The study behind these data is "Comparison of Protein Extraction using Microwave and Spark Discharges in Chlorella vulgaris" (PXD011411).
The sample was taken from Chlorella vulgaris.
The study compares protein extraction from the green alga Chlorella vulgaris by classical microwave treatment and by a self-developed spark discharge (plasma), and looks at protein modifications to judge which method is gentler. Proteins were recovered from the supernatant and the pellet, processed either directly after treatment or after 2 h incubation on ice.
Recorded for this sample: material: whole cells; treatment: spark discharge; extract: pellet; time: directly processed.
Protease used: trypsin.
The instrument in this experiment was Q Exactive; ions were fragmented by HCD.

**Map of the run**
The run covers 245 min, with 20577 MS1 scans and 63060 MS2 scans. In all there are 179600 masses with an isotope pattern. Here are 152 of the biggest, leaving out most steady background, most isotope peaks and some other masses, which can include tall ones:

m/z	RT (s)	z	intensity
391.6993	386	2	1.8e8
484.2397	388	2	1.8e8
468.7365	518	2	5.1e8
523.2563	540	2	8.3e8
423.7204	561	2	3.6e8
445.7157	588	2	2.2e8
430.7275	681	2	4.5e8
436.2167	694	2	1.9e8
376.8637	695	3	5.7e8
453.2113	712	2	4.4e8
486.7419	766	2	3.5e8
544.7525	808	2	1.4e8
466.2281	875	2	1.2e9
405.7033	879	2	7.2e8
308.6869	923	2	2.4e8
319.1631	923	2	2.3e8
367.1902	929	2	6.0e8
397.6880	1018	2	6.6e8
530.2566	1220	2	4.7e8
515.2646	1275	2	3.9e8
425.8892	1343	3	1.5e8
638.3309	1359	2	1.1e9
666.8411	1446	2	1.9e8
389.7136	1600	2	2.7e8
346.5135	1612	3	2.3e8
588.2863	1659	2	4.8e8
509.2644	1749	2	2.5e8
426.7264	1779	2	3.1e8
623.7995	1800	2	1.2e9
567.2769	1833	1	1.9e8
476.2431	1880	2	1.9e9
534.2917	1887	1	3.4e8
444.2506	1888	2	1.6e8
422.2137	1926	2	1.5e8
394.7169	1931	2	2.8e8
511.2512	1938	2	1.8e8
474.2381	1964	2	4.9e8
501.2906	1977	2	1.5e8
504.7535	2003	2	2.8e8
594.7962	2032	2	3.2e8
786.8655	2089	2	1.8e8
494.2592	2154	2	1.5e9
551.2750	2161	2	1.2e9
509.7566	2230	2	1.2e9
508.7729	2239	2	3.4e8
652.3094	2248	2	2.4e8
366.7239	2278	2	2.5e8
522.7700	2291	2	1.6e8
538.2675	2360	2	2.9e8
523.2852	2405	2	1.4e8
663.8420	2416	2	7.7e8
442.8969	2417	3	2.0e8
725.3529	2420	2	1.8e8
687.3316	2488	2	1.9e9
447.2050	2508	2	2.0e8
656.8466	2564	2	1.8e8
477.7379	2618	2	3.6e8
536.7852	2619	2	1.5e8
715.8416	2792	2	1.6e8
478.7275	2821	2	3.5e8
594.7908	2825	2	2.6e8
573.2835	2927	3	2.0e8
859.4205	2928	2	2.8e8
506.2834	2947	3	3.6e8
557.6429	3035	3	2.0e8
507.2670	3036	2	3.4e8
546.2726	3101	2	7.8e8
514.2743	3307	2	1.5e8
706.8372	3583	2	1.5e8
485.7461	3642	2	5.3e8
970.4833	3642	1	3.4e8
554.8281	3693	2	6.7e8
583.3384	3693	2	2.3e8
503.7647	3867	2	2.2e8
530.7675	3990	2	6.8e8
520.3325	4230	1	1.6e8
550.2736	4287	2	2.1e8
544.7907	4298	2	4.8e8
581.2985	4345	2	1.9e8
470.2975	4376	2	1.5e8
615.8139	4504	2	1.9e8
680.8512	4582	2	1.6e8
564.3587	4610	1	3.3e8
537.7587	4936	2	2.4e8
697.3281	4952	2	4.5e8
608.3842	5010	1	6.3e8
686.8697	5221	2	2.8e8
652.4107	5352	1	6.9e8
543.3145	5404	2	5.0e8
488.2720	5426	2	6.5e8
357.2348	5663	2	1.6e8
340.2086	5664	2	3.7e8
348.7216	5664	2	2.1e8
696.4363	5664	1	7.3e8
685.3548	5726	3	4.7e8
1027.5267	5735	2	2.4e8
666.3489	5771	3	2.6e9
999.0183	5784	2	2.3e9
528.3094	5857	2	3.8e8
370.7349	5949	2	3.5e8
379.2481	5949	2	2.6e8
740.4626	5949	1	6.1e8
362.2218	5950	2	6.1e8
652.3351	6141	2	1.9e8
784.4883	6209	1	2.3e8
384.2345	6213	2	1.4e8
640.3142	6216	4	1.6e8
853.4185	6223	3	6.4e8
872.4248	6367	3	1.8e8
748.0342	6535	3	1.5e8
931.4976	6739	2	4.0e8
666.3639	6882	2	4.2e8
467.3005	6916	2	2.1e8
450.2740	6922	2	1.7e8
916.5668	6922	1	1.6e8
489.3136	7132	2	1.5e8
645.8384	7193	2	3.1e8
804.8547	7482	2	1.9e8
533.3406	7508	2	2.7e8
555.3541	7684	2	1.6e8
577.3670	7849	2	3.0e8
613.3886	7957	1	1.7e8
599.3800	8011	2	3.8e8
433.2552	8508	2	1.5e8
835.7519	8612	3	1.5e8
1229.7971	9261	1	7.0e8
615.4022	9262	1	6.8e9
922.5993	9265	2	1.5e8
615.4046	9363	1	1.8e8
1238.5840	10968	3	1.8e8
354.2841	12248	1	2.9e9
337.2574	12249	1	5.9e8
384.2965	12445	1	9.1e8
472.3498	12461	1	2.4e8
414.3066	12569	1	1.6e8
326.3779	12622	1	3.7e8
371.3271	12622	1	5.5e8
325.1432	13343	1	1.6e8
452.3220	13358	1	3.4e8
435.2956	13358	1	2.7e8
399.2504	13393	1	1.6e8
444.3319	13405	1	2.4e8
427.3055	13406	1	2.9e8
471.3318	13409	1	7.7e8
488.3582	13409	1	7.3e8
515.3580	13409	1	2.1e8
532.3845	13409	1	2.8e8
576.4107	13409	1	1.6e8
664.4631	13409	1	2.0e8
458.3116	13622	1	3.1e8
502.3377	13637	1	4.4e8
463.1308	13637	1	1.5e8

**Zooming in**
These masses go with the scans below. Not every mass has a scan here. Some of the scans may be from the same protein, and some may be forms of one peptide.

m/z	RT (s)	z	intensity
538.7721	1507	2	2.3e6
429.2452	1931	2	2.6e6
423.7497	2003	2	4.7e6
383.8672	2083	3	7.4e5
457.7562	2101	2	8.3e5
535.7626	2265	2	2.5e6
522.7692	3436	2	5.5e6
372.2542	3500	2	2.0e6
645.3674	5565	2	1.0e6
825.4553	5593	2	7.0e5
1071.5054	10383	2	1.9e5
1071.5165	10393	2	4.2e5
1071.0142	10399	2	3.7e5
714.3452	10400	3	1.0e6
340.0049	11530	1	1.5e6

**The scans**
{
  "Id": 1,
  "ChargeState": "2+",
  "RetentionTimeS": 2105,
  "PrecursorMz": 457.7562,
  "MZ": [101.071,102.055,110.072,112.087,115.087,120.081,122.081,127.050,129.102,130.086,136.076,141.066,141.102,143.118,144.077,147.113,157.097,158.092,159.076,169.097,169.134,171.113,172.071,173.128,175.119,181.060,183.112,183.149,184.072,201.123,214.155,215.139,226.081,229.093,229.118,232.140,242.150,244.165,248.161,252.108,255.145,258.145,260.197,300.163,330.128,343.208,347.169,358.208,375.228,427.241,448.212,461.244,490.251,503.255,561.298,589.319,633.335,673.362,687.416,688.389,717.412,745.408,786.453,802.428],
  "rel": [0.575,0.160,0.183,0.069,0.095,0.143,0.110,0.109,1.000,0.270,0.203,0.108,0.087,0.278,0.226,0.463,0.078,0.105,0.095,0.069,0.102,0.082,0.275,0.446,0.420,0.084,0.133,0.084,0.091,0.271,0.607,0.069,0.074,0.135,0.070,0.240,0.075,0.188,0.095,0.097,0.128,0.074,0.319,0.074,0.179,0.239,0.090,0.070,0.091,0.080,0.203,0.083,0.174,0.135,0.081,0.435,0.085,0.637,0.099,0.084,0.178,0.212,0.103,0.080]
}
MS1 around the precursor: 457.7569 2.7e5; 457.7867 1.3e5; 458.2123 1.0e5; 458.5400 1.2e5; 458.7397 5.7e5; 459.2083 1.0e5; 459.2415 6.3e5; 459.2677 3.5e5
Possible sequences:
- (cam)-ALGLAQER: 75%
Labelled peaks: 101.071: a1+, 102.055: imm E, 112.087: imm R-NH3, 158.092: y1-NH3+, 175.119: y1+, 214.155: a2+, 242.150: b2+, 300.163: y5-NH3++, 503.255: y4+, 673.362: y6+, 786.453: y7+

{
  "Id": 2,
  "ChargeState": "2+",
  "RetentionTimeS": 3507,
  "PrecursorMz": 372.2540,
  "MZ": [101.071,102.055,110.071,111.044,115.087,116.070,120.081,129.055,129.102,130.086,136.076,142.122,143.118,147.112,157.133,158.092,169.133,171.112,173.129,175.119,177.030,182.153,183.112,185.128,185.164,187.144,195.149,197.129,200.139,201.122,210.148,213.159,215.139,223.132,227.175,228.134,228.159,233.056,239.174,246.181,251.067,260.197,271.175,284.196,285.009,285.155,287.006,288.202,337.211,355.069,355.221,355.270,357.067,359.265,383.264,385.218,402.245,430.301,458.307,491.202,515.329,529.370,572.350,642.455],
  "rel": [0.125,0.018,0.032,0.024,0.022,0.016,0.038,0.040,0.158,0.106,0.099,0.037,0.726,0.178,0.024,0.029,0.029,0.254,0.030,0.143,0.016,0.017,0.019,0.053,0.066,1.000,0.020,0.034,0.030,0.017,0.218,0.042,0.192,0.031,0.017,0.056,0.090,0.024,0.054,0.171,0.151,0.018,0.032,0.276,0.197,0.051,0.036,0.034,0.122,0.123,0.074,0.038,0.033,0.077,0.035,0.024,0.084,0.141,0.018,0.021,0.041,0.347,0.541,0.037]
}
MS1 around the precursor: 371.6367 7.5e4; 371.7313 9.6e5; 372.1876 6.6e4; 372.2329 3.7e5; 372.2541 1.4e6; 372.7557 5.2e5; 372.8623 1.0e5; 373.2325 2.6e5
Possible sequences:
- TLVALVK: 99%
Labelled peaks: 129.102: y1-H2O+, 130.086: y1-NH3+, 147.112: y1+, 187.144: a2+, 197.129: b2-H2O+, 215.139: b2+, 246.181: y2+, 284.196: LVA internal, 359.265: y3+, 383.264: VALV internal, 430.301: y4+, 529.370: y5+, 642.455: y6+

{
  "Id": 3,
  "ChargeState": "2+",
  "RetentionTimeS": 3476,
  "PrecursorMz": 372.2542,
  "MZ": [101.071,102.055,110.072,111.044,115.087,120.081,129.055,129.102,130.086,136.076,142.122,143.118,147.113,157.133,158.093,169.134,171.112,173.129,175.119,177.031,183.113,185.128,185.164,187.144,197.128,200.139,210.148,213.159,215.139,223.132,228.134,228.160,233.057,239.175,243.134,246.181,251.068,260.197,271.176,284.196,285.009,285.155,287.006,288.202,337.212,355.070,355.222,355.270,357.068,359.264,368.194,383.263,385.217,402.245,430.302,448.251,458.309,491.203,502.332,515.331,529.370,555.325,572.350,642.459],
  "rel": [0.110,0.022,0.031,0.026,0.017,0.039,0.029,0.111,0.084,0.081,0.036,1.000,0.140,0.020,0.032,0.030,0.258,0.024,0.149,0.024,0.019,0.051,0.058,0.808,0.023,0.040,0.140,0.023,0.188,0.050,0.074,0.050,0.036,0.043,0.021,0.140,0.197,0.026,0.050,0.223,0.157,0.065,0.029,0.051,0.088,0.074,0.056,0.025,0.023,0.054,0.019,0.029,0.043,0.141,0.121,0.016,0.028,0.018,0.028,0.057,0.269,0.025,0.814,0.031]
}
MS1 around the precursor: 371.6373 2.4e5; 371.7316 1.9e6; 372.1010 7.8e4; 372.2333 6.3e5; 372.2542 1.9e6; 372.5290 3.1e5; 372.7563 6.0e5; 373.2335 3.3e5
The same precursor as scan 2. The peaks in common include scan 2's b2+, y1+, y2+, y3+, y4+, y5+ and y6+.
Possible sequences:
- TLVALVK: 99%
Labelled peaks: 129.102: y1-H2O+, 130.086: y1-NH3+, 147.113: y1+, 187.144: a2+, 197.128: b2-H2O+, 215.139: b2+, 246.181: y2+, 284.196: LVA internal, 359.264: y3+, 383.263: VALV internal, 430.302: y4+, 529.370: y5+, 642.459: y6+

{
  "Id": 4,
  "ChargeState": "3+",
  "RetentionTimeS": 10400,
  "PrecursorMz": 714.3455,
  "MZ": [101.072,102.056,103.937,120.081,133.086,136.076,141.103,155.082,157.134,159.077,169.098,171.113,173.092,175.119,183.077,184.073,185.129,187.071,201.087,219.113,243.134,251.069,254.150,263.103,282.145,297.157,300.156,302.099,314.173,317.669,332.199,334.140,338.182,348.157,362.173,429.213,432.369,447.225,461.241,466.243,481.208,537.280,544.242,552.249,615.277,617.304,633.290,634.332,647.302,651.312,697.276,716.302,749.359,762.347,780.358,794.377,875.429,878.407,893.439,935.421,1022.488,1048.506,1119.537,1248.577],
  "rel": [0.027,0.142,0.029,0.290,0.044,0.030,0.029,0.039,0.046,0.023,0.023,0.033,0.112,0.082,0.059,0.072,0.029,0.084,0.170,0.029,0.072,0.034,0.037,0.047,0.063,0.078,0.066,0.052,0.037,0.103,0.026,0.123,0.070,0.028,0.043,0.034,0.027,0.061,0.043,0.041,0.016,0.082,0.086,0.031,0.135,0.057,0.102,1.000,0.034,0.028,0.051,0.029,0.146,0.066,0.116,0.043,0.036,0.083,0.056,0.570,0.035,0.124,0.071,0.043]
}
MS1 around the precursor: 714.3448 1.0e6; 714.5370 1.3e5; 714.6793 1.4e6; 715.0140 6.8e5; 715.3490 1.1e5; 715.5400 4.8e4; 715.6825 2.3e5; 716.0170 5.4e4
Possible sequences:
- EAVFDAFIEALGEDPAQYR: 99%
Labelled peaks: 101.072: imm Q, 102.056: a1+, 120.081: imm F, 136.076: imm Y, 141.103: PA-CO internal, 157.134: AL-CO internal, 159.077: DA-CO internal, 169.098: PA internal, 171.113: AV internal, 173.092: a2+, 175.119: y1+, 183.077: b2-H2O+, 185.129: AL internal, 187.071: DA internal, 201.087: b2+, 219.113: AF internal, 243.134: IE internal, 263.103: FD internal, 282.145: b3-H2O+, 297.157: PAQ internal, 300.156: b3+, 302.099: GED internal, 314.173: IEA internal, 317.669: y5++, 332.199: AFI internal, 334.140: FDA internal, 338.182: y2+, 362.173: VFD internal, 429.213: b4-H2O+, 447.225: b4+, 461.241: AFIE internal, 466.243: y3+, 481.208: FDAF internal, 537.280: y4+, 544.242: b5-H2O+, 615.277: b6-H2O+, 617.304: y5-NH3+, 633.290: b6+, 634.332: y5+, 749.359: y6+, 762.347: b7-H2O+, 780.358: b7+, 875.429: b8-H2O+, 878.407: y7+, 893.439: b8+, 935.421: y8+, 1022.488: b9+, 1048.506: y9+, 1119.537: y10+, 1248.577: y11+

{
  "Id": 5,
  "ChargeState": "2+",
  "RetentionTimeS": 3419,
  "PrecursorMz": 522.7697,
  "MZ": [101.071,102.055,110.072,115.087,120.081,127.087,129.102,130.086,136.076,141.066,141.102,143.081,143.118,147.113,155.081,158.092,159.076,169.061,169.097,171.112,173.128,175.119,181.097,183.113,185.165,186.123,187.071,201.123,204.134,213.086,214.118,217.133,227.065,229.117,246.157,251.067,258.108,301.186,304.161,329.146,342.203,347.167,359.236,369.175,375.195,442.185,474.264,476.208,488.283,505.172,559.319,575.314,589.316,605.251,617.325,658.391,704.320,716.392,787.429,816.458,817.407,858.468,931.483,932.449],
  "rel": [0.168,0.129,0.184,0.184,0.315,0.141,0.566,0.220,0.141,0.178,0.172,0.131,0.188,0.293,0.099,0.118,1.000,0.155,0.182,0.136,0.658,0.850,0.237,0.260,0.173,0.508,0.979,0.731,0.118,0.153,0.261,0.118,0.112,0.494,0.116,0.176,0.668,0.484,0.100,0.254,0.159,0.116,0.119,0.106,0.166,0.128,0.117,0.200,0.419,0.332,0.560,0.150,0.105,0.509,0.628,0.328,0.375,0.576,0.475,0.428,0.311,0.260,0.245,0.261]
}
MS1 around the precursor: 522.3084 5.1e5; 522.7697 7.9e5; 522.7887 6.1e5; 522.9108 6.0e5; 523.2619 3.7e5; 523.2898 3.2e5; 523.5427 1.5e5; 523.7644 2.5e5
Possible sequences:
- DAAAVEELAR: 99%
Labelled peaks: 102.055: imm E, 158.092: y1-NH3+, 159.076: a2+, 169.061: b2-H2O+, 175.119: y1+, 187.071: b2+, 214.118: AAA internal, 246.157: y2+, 258.108: b3+, 329.146: b4+, 359.236: y3+, 488.283: y4+, 617.325: y5+, 716.392: y6+, 787.429: y7+, 858.468: y8+
Likely co-fragmented peptide: LDGTVAALER (2+, m/z 522.79): 229.117: b2+, 304.161: y2+, 559.319: y5+, 658.391: y6+, 816.458: y8+, 931.483: y9+

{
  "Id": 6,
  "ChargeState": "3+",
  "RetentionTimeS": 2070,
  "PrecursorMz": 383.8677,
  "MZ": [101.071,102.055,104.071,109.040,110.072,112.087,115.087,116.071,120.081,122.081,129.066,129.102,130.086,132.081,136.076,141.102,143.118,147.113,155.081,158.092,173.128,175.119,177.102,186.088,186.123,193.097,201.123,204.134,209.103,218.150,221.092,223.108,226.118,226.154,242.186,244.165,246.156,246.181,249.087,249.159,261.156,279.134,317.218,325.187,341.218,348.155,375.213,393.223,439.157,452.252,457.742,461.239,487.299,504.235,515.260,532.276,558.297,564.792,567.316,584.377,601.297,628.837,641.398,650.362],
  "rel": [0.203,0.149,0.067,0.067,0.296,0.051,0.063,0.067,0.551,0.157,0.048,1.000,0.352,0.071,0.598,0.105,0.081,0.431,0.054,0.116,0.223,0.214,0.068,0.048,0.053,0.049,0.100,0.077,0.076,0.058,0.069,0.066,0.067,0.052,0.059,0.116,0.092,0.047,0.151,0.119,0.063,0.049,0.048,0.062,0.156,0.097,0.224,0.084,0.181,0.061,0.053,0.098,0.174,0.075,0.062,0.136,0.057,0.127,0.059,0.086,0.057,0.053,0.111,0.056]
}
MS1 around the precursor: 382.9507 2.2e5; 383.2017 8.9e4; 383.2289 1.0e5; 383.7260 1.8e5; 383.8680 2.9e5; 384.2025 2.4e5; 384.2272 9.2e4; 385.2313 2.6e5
Possible sequences:
- HADDLKEPPK: 99%
Labelled peaks: 102.055: imm E, 110.072: imm H, 129.102: y1-H2O+, 130.086: y1-NH3+, 147.113: y1+, 209.103: b2+, 226.154: y2-H2O+, 244.165: y2+, 341.218: y3+, 439.157: b4+, 452.252: y4-H2O+

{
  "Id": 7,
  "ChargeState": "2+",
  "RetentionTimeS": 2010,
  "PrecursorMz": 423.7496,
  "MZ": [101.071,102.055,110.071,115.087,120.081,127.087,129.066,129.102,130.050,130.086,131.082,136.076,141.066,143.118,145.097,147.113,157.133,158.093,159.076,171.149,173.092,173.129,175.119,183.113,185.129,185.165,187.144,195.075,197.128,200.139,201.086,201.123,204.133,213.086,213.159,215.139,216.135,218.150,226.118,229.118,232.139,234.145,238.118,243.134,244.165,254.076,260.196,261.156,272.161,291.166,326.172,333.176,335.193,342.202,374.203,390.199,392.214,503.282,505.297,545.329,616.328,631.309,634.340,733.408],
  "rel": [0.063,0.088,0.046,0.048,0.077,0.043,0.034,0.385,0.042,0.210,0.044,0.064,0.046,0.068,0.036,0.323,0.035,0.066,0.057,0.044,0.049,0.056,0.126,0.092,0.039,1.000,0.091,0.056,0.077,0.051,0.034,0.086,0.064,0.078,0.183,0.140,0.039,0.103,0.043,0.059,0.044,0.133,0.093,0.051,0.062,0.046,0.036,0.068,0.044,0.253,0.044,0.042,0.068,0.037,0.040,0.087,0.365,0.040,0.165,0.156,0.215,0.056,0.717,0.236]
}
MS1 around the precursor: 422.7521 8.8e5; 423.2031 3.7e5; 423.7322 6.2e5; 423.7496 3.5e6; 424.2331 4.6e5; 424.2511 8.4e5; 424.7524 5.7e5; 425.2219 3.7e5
Possible sequences:
- LVELTGSK: 99%
Labelled peaks: 102.055: imm E, 129.102: y1-H2O+, 130.086: y1-NH3+, 131.082: TG-CO internal, 141.066: TG-H2O internal, 147.113: y1+, 159.076: TG internal, 185.165: a2+, 187.144: LT-CO internal, 197.128: LT-H2O internal, 201.123: VE-CO internal, 213.159: b2+, 215.139: LT internal, 216.135: y2-H2O+, 229.118: VE internal, 234.145: y2+, 243.134: EL internal, 272.161: LTG internal, 291.166: y3+, 342.202: b3+, 374.203: y4-H2O+, 392.214: y4+, 505.297: y5+, 616.328: y6-H2O+, 634.340: y6+, 733.408: y7+

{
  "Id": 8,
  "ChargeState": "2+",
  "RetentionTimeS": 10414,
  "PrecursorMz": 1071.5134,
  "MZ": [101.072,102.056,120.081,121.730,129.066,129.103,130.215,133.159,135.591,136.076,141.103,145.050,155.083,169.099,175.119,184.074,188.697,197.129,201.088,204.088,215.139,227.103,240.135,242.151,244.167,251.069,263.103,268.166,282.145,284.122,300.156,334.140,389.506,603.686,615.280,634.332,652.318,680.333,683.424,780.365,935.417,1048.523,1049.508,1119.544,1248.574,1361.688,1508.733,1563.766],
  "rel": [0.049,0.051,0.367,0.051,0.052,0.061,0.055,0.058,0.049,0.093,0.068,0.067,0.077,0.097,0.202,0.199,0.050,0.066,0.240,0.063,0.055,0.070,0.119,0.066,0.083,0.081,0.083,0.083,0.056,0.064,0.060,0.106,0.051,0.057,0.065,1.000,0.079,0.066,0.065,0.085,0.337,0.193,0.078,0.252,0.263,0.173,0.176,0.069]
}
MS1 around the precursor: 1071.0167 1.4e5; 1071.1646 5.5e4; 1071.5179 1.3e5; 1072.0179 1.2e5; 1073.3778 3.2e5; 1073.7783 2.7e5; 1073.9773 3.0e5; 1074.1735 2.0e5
Possible sequences:
- EAVFDAFIEALGEDPAQYR as its M+1 isotope: 99%
Labelled peaks: 101.072: imm Q, 102.056: a1+, 120.081: imm F, 136.076: imm Y, 141.103: PA-CO internal, 169.099: PA internal, 175.119: y1+, 201.088: b2+, 242.151: ALG internal, 263.103: FD internal, 282.145: b3-H2O+, 284.122: DPA internal, 300.156: b3+, 334.140: FDA internal, 615.280: b6-H2O+, 634.332: y5+, 780.365: b7+, 935.417: y8+, 1048.523: y9+, 1119.544: y10+, 1248.574: y11+, 1361.688: y12+, 1508.733: y13+

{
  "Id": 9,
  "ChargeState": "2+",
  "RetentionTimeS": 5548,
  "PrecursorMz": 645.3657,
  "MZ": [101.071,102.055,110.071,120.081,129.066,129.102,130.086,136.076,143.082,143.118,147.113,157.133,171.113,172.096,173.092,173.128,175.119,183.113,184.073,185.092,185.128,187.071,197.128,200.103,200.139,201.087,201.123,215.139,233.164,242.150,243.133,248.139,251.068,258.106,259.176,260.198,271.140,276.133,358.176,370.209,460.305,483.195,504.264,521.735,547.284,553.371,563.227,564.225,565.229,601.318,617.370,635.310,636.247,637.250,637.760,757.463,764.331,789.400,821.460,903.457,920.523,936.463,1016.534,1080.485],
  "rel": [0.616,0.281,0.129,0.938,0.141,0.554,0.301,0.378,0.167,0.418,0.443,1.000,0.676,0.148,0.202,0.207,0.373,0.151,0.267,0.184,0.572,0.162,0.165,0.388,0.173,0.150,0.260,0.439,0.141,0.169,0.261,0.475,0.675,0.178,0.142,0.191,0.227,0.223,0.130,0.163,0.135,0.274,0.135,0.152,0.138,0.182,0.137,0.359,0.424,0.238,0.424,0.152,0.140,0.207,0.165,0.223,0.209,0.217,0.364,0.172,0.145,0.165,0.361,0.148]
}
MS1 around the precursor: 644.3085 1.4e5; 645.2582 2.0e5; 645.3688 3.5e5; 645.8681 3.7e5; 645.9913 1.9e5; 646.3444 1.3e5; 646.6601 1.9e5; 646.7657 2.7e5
Possible sequences:
- VAAQVGFPIM(ox)IK: 90%
Labelled peaks: 101.071: imm Q, 120.081: imm F, 129.102: y1-H2O+, 130.086: y1-NH3+, 143.118: a2+, 147.113: y1+, 171.113: b2+, 242.150: b3+, 260.198: y2+, 271.140: AAQ internal, 370.209: b4+, 553.371: y5-CH4SO+, 617.370: y5+, 757.463: y7-CH4SO+, 821.460: y7+, 920.523: y8+

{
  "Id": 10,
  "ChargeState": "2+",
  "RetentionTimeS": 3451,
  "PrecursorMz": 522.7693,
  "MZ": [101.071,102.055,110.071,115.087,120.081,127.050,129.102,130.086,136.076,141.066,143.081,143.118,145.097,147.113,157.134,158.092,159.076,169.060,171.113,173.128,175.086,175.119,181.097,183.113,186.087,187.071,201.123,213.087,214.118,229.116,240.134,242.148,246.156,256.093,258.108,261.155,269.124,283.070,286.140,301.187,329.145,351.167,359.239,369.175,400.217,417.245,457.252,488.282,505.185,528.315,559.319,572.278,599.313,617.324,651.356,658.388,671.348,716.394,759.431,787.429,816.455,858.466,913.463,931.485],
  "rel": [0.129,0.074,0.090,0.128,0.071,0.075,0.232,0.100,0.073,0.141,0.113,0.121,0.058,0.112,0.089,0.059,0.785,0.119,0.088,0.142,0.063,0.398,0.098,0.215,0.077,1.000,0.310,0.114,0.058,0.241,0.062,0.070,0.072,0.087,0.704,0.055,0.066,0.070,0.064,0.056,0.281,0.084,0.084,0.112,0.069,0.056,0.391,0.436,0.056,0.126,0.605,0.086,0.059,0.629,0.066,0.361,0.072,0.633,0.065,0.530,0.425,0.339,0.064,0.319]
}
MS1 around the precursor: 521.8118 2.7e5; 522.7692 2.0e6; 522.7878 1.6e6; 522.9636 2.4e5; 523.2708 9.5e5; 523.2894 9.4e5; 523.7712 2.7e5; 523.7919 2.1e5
The same precursor as scan 5. Shared peaks include scan 5's y1+, y2+, y3+, y4+, y5+, y6+, y7+ and y8+.
Possible sequences:
- DAAAVEELAR: 99%
Labelled peaks: 102.055: imm E, 115.087: AA-CO internal, 143.081: AA internal, 143.118: AV-CO internal, 158.092: y1-NH3+, 159.076: a2+, 169.060: b2-H2O+, 171.113: AV internal, 175.119: y1+, 187.071: b2+, 214.118: AAA internal, 242.148: AAV internal, 246.156: y2+, 258.108: b3+, 329.145: b4+, 359.239: y3+, 488.282: y4+, 599.313: y5-H2O+, 617.324: y5+, 716.394: y6+, 787.429: y7+, 858.466: y8+
Likely co-fragmented peptide: LDGTVAALER (2+, m/z 522.79): 229.116: b2+, 286.140: b3+, 417.245: y3+, 559.319: y5+, 658.388: y6+, 759.431: y7+, 816.455: y8+, 931.485: y9+

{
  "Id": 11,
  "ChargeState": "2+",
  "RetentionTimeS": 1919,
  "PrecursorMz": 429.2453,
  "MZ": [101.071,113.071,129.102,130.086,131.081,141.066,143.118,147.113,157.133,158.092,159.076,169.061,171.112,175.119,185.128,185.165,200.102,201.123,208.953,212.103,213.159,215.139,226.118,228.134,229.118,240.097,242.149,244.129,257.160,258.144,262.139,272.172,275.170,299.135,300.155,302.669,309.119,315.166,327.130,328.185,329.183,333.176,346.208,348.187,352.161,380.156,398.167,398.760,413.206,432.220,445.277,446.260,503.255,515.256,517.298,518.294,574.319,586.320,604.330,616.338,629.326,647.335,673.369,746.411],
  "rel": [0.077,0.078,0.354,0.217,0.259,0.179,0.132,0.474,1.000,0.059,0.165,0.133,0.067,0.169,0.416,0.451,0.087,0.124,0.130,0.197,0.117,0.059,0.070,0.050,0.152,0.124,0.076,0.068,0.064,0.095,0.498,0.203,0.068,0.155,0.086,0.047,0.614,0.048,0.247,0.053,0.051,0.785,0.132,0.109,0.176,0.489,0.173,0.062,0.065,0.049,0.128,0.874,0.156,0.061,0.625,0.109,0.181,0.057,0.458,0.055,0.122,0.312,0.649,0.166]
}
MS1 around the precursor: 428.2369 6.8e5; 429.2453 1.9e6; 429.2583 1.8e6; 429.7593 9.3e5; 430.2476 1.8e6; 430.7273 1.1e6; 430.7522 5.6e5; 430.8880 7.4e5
Possible sequences:
- ALGLAQER: 98%
Labelled peaks: 101.071: imm Q, 157.133: a2+, 158.092: y1-NH3+, 175.119: y1+, 185.128: b2+, 242.149: b3+, 432.220: y3+, 503.255: y4+, 616.338: y5+, 673.369: y6+

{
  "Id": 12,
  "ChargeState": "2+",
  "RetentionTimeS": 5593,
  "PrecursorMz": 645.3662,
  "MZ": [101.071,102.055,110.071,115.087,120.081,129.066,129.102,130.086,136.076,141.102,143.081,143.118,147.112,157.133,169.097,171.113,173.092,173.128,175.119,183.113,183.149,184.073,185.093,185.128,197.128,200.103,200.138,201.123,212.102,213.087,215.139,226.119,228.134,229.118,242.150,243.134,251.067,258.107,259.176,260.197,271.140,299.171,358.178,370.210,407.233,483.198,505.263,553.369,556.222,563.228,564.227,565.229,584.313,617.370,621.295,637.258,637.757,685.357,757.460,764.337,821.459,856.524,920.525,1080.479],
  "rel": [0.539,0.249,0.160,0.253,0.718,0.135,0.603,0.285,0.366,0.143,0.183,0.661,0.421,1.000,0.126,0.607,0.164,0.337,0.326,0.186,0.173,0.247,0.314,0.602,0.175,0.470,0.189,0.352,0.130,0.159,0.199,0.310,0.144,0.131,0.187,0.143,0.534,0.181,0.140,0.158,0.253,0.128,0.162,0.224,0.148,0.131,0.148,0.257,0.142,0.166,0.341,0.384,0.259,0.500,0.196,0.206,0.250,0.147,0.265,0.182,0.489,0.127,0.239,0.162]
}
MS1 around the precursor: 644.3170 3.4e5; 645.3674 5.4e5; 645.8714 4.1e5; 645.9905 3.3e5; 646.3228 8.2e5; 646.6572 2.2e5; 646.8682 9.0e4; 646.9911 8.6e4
The same precursor as scan 9. Shared peaks include that scan's b2+, b3+, b4+, y1+, y2+, y5+, y7+ and y8+.
Possible sequences:
- VAAQVGFPIM(ox)IK: 95%
Labelled peaks: 101.071: imm Q, 120.081: imm F, 129.102: y1-H2O+, 130.086: y1-NH3+, 143.118: a2+, 147.112: y1+, 171.113: b2+, 242.150: b3+, 260.197: y2+, 271.140: AAQ internal, 299.171: AQV internal, 358.178: PIM(ox) internal, 370.210: b4+, 407.233: y3+, 553.369: y5-CH4SO+, 617.370: y5+, 757.460: y7-CH4SO+, 821.459: y7+, 856.524: y8-CH4SO+, 920.525: y8+

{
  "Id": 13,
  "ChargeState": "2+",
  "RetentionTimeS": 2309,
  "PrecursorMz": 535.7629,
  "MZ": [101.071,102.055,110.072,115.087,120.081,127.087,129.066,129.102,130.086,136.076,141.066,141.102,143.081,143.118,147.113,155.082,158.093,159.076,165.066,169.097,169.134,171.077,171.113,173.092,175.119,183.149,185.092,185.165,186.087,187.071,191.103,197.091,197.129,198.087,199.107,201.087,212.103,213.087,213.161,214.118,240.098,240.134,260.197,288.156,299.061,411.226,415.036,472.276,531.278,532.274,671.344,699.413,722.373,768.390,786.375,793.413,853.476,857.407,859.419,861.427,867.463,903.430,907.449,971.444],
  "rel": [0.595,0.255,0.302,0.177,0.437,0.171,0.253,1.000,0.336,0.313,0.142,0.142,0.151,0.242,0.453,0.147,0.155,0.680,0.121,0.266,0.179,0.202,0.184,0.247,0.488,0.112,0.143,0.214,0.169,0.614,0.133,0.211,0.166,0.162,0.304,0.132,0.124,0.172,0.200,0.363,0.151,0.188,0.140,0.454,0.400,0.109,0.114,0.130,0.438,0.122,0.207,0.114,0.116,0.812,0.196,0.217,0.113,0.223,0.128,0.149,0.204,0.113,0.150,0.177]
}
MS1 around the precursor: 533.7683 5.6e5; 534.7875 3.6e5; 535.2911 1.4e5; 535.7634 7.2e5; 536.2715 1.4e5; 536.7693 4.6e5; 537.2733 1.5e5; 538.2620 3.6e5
Possible sequences:
- VNADLM(ox)TYK: 99%
Labelled peaks: 129.102: y1-H2O+, 130.086: y1-NH3+, 136.076: imm Y, 147.113: y1+, 197.091: b2-NH3+, 214.118: b2+, 411.226: y3+, 671.344: y5+, 722.373: y6-CH4SO+, 786.375: y6+, 793.413: y7-CH4SO+, 857.407: y7+, 907.449: y8-CH4SO+, 971.444: y8+

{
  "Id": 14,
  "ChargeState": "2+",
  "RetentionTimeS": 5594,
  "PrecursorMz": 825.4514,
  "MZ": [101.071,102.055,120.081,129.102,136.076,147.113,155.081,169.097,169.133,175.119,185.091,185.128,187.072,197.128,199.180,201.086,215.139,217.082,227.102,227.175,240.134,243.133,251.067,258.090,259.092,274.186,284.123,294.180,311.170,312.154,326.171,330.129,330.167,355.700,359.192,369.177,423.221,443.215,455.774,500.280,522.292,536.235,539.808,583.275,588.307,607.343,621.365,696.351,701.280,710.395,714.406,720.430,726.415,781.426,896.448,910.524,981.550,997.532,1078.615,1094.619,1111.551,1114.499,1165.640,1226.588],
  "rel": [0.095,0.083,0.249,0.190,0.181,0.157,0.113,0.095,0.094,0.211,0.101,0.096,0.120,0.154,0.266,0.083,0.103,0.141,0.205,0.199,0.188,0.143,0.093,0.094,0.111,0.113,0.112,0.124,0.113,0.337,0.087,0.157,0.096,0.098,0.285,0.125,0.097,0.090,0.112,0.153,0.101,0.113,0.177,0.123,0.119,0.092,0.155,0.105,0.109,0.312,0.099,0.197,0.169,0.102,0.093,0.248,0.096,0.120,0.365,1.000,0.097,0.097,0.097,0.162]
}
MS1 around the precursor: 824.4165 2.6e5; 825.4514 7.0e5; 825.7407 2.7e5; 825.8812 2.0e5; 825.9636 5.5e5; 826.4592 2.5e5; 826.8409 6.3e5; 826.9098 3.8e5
Possible sequences:
- LLEEAPSPVLTPEVR: 90%
Labelled peaks: 102.055: imm E, 175.119: y1+, 199.180: a2+, 227.175: b2+, 274.186: y2+, 326.171: PEV internal, 330.129: EEA internal, 443.215: LEEA internal, 455.774: y8++, 500.280: y4+, 714.406: y6+, 910.524: y8+, 1094.619: y10+, 1165.640: y11+

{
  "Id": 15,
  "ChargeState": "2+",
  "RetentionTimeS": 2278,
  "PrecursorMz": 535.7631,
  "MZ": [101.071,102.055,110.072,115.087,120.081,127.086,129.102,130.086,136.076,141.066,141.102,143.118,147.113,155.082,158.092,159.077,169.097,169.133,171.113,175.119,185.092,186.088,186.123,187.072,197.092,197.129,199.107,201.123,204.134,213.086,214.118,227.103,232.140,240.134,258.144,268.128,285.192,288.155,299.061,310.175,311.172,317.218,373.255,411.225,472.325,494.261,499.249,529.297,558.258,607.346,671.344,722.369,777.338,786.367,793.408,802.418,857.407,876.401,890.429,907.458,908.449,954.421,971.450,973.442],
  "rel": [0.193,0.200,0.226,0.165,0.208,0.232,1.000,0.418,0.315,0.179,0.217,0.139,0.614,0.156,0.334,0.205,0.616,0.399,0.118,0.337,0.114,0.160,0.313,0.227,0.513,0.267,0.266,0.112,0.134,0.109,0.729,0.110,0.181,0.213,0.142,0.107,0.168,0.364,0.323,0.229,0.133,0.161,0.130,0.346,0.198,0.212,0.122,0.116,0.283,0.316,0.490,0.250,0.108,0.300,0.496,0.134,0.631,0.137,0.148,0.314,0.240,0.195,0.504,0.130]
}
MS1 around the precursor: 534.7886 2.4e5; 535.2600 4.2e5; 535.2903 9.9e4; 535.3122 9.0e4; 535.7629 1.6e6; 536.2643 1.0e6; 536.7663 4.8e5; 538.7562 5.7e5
The same precursor as scan 13. The peaks in common include that scan's b2+, y1+, y3+, y5+, y6+, y7+ and y8+.
Possible sequences:
- VNADLM(ox)TYK: 99%
Labelled peaks: 129.102: y1-H2O+, 130.086: y1-NH3+, 136.076: imm Y, 147.113: y1+, 186.123: a2+, 197.092: b2-NH3+, 214.118: b2+, 268.128: b3-NH3+, 310.175: y2+, 411.225: y3+, 494.261: y4-CH4SO+, 558.258: y4+, 607.346: y5-CH4SO+, 671.344: y5+, 722.369: y6-CH4SO+, 786.367: y6+, 793.408: y7-CH4SO+, 857.407: y7+, 907.458: y8-CH4SO+, 954.421: y8-NH3+, 971.450: y8+

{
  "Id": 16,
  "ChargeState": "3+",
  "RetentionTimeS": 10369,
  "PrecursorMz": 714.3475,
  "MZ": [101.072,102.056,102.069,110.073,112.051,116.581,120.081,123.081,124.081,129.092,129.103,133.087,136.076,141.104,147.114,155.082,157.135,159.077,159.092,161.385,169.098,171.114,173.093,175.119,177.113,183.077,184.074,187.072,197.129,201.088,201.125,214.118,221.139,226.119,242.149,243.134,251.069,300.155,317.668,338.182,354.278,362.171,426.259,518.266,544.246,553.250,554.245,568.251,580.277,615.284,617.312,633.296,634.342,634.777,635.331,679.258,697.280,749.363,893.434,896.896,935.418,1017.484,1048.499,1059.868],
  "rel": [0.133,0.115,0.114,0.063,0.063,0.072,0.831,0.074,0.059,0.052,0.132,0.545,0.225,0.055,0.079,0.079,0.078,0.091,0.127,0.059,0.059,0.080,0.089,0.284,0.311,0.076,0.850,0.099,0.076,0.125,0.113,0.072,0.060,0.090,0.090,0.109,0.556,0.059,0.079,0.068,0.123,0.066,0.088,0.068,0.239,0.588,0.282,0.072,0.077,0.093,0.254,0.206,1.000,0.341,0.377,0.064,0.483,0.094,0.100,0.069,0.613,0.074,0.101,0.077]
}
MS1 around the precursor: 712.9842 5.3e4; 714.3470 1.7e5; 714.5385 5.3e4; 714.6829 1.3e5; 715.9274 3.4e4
Same precursor as scan 4. Shared peaks include scan 4's b8+, y1+, y2+, y5+, y5++, y6+, y8+ and y9+.
Possible sequences:
- EAVFDAFIEALGEDPAQYR: 99%
Labelled peaks: 101.072: imm Q, 102.056: a1+, 120.081: imm F, 136.076: imm Y, 173.093: a2+, 175.119: y1+, 183.077: b2-H2O+, 201.088: b2+, 242.149: ALG internal, 300.155: b3+, 317.668: y5++, 338.182: y2+, 362.171: VFD internal, 544.246: b5-H2O+, 615.284: b6-H2O+, 617.312: y5-NH3+, 633.296: b6+, 634.342: y5+, 749.363: y6+, 893.434: b8+, 935.418: y8+, 1048.499: y9+

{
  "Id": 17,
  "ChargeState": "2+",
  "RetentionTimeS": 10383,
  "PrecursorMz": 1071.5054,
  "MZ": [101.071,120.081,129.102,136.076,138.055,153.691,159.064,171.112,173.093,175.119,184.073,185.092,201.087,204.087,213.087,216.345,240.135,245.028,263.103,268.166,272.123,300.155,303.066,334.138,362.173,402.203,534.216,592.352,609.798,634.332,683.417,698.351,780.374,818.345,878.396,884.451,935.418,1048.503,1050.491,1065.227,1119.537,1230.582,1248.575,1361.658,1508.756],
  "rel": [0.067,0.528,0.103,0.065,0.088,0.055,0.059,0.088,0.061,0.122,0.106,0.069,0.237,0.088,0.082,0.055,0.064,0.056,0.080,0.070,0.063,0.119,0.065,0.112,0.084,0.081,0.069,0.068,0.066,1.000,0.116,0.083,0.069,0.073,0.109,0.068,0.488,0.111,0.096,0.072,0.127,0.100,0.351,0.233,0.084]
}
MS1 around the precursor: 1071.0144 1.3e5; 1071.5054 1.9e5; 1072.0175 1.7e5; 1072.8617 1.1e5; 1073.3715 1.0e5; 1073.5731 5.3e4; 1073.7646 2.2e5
Possible sequences:
- EAVFDAFIEALGEDPAQYR as its M+1 isotope: 90%
Labelled peaks: 101.071: imm Q, 120.081: imm F, 136.076: imm Y, 171.112: AV internal, 173.093: a2+, 175.119: y1+, 185.092: DP-CO internal, 201.087: b2+, 213.087: DP internal, 263.103: FD internal, 300.155: b3+, 334.138: FDA internal, 362.173: VFD internal, 634.332: y5+, 878.396: y7+, 935.418: y8+, 1048.503: y9+, 1119.537: y10+, 1230.582: y11-H2O+, 1248.575: y11+, 1361.658: y12+, 1508.756: y13+

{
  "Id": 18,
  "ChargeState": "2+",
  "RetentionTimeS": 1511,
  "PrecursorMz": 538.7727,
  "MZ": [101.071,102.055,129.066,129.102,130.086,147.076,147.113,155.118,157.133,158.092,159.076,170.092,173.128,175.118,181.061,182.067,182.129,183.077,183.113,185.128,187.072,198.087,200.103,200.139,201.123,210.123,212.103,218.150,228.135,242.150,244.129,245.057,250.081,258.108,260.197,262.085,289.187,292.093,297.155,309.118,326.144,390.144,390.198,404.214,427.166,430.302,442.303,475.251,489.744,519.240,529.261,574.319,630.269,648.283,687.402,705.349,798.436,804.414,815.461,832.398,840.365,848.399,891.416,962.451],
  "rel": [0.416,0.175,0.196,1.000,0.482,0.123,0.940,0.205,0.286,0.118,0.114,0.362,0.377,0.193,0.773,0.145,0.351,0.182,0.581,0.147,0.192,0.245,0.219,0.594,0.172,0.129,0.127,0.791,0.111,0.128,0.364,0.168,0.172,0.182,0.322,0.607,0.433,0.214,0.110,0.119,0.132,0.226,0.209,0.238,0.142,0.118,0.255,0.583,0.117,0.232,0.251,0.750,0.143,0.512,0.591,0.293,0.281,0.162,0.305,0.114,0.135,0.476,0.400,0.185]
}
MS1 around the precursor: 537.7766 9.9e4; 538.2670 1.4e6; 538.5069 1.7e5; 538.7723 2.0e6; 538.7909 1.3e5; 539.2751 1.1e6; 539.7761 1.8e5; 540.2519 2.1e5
Possible sequences:
- NM(ox)QLVADAAK: 99%
Labelled peaks: 101.071: imm Q, 129.102: y1-H2O+, 130.086: y1-NH3+, 147.113: y1+, 198.087: b2-CH4SO+, 200.139: y2-H2O+, 201.123: y2-NH3+, 218.150: y2+, 245.057: b2-NH3+, 258.108: ADA internal, 262.085: b2+, 289.187: y3+, 326.144: b3-CH4SO+, 390.144: b3+, 404.214: y4+, 475.251: y5+, 574.319: y6+, 687.402: y7+, 798.436: y8-NH3+, 815.461: y8+

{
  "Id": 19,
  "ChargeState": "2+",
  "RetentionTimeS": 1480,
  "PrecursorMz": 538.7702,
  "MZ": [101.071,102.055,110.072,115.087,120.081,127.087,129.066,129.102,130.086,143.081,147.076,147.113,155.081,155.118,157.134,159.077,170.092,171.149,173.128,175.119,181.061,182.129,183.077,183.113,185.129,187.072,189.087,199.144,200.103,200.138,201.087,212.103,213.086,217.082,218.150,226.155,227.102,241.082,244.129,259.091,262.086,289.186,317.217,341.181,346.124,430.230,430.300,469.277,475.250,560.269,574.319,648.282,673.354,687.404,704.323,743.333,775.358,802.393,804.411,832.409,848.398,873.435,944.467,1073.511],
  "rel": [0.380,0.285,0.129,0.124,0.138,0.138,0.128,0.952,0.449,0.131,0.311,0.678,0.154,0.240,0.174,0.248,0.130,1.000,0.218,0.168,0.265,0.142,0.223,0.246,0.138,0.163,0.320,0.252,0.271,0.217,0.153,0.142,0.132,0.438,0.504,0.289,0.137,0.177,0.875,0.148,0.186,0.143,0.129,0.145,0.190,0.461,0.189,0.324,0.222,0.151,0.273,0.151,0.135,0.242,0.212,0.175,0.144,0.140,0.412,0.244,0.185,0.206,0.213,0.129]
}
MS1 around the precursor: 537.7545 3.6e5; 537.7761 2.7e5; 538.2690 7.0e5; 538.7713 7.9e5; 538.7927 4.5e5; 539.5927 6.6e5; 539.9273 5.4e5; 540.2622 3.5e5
Same precursor as scan 18. Recurring here: that scan's b2+, y1+, y2+, y3+, y5+, y6+ and y7+.
Possible sequences:
- NM(ox)QLVADAAK: 90%
Labelled peaks: 101.071: imm Q, 129.102: y1-H2O+, 130.086: y1-NH3+, 147.113: y1+, 200.138: y2-H2O+, 218.150: y2+, 262.086: b2+, 289.186: y3+, 475.250: y5+, 574.319: y6+, 687.404: y7+

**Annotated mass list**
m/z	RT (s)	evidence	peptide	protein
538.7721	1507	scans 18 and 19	NM(ox)QLVADAAK	Biotin carboxylase (A0A9D4TX37)
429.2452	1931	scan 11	ALGLAQER	THYLAKOID chloroplastic (A0A9D4TUR0)
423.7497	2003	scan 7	LVELTGSK	THYLAKOID chloroplastic (A0A9D4TUR0)
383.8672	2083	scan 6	HADDLKEPPK	Biotin carboxylase (A0A9D4TX37)
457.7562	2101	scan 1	(cam)-ALGLAQER (uncertain)	THYLAKOID chloroplastic (A0A9D4TUR0), if the peptide is right
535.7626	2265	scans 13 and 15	VNADLM(ox)TYK	THYLAKOID chloroplastic (A0A9D4TUR0)
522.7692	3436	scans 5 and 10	DAAAVEELAR	THYLAKOID chloroplastic (A0A9D4TUR0)
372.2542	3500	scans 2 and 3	TLVALVK	THYLAKOID chloroplastic (A0A9D4TUR0)
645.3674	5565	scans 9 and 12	VAAQVGFPIM(ox)IK	Biotin carboxylase (A0A9D4TX37)
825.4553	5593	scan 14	LLEEAPSPVLTPEVR	Biotin carboxylase (A0A9D4TX37)
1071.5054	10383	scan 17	EAVFDAFIEALGEDPAQYR as its M+1 isotope	THYLAKOID chloroplastic (A0A9D4TUR0)
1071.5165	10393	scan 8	EAVFDAFIEALGEDPAQYR as its M+1 isotope	THYLAKOID chloroplastic (A0A9D4TUR0)
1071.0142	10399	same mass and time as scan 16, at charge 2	EAVFDAFIEALGEDPAQYR	THYLAKOID chloroplastic (A0A9D4TUR0)
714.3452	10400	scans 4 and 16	EAVFDAFIEALGEDPAQYR	THYLAKOID chloroplastic (A0A9D4TUR0)
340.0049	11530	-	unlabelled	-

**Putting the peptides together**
- Scans 2, 3, 4, 5, 7, 8, 10, 11, 13, 15, 16 and 17: 6 peptides of THYLAKOID chloroplastic (D9Q98_002888, A0A9D4TUR0). These scans cover residues 116-134, 136-145, 187-194 and 198-221 of its 271 residues. Scan 1 may belong here too.
- Scans 6, 9, 12, 14, 18 and 19: 4 peptides of Biotin carboxylase (D9Q98_006158, A0A9D4TX37). These scans cover residues 230-241, 321-335, 526-535 and 538-547 of its 558 residues.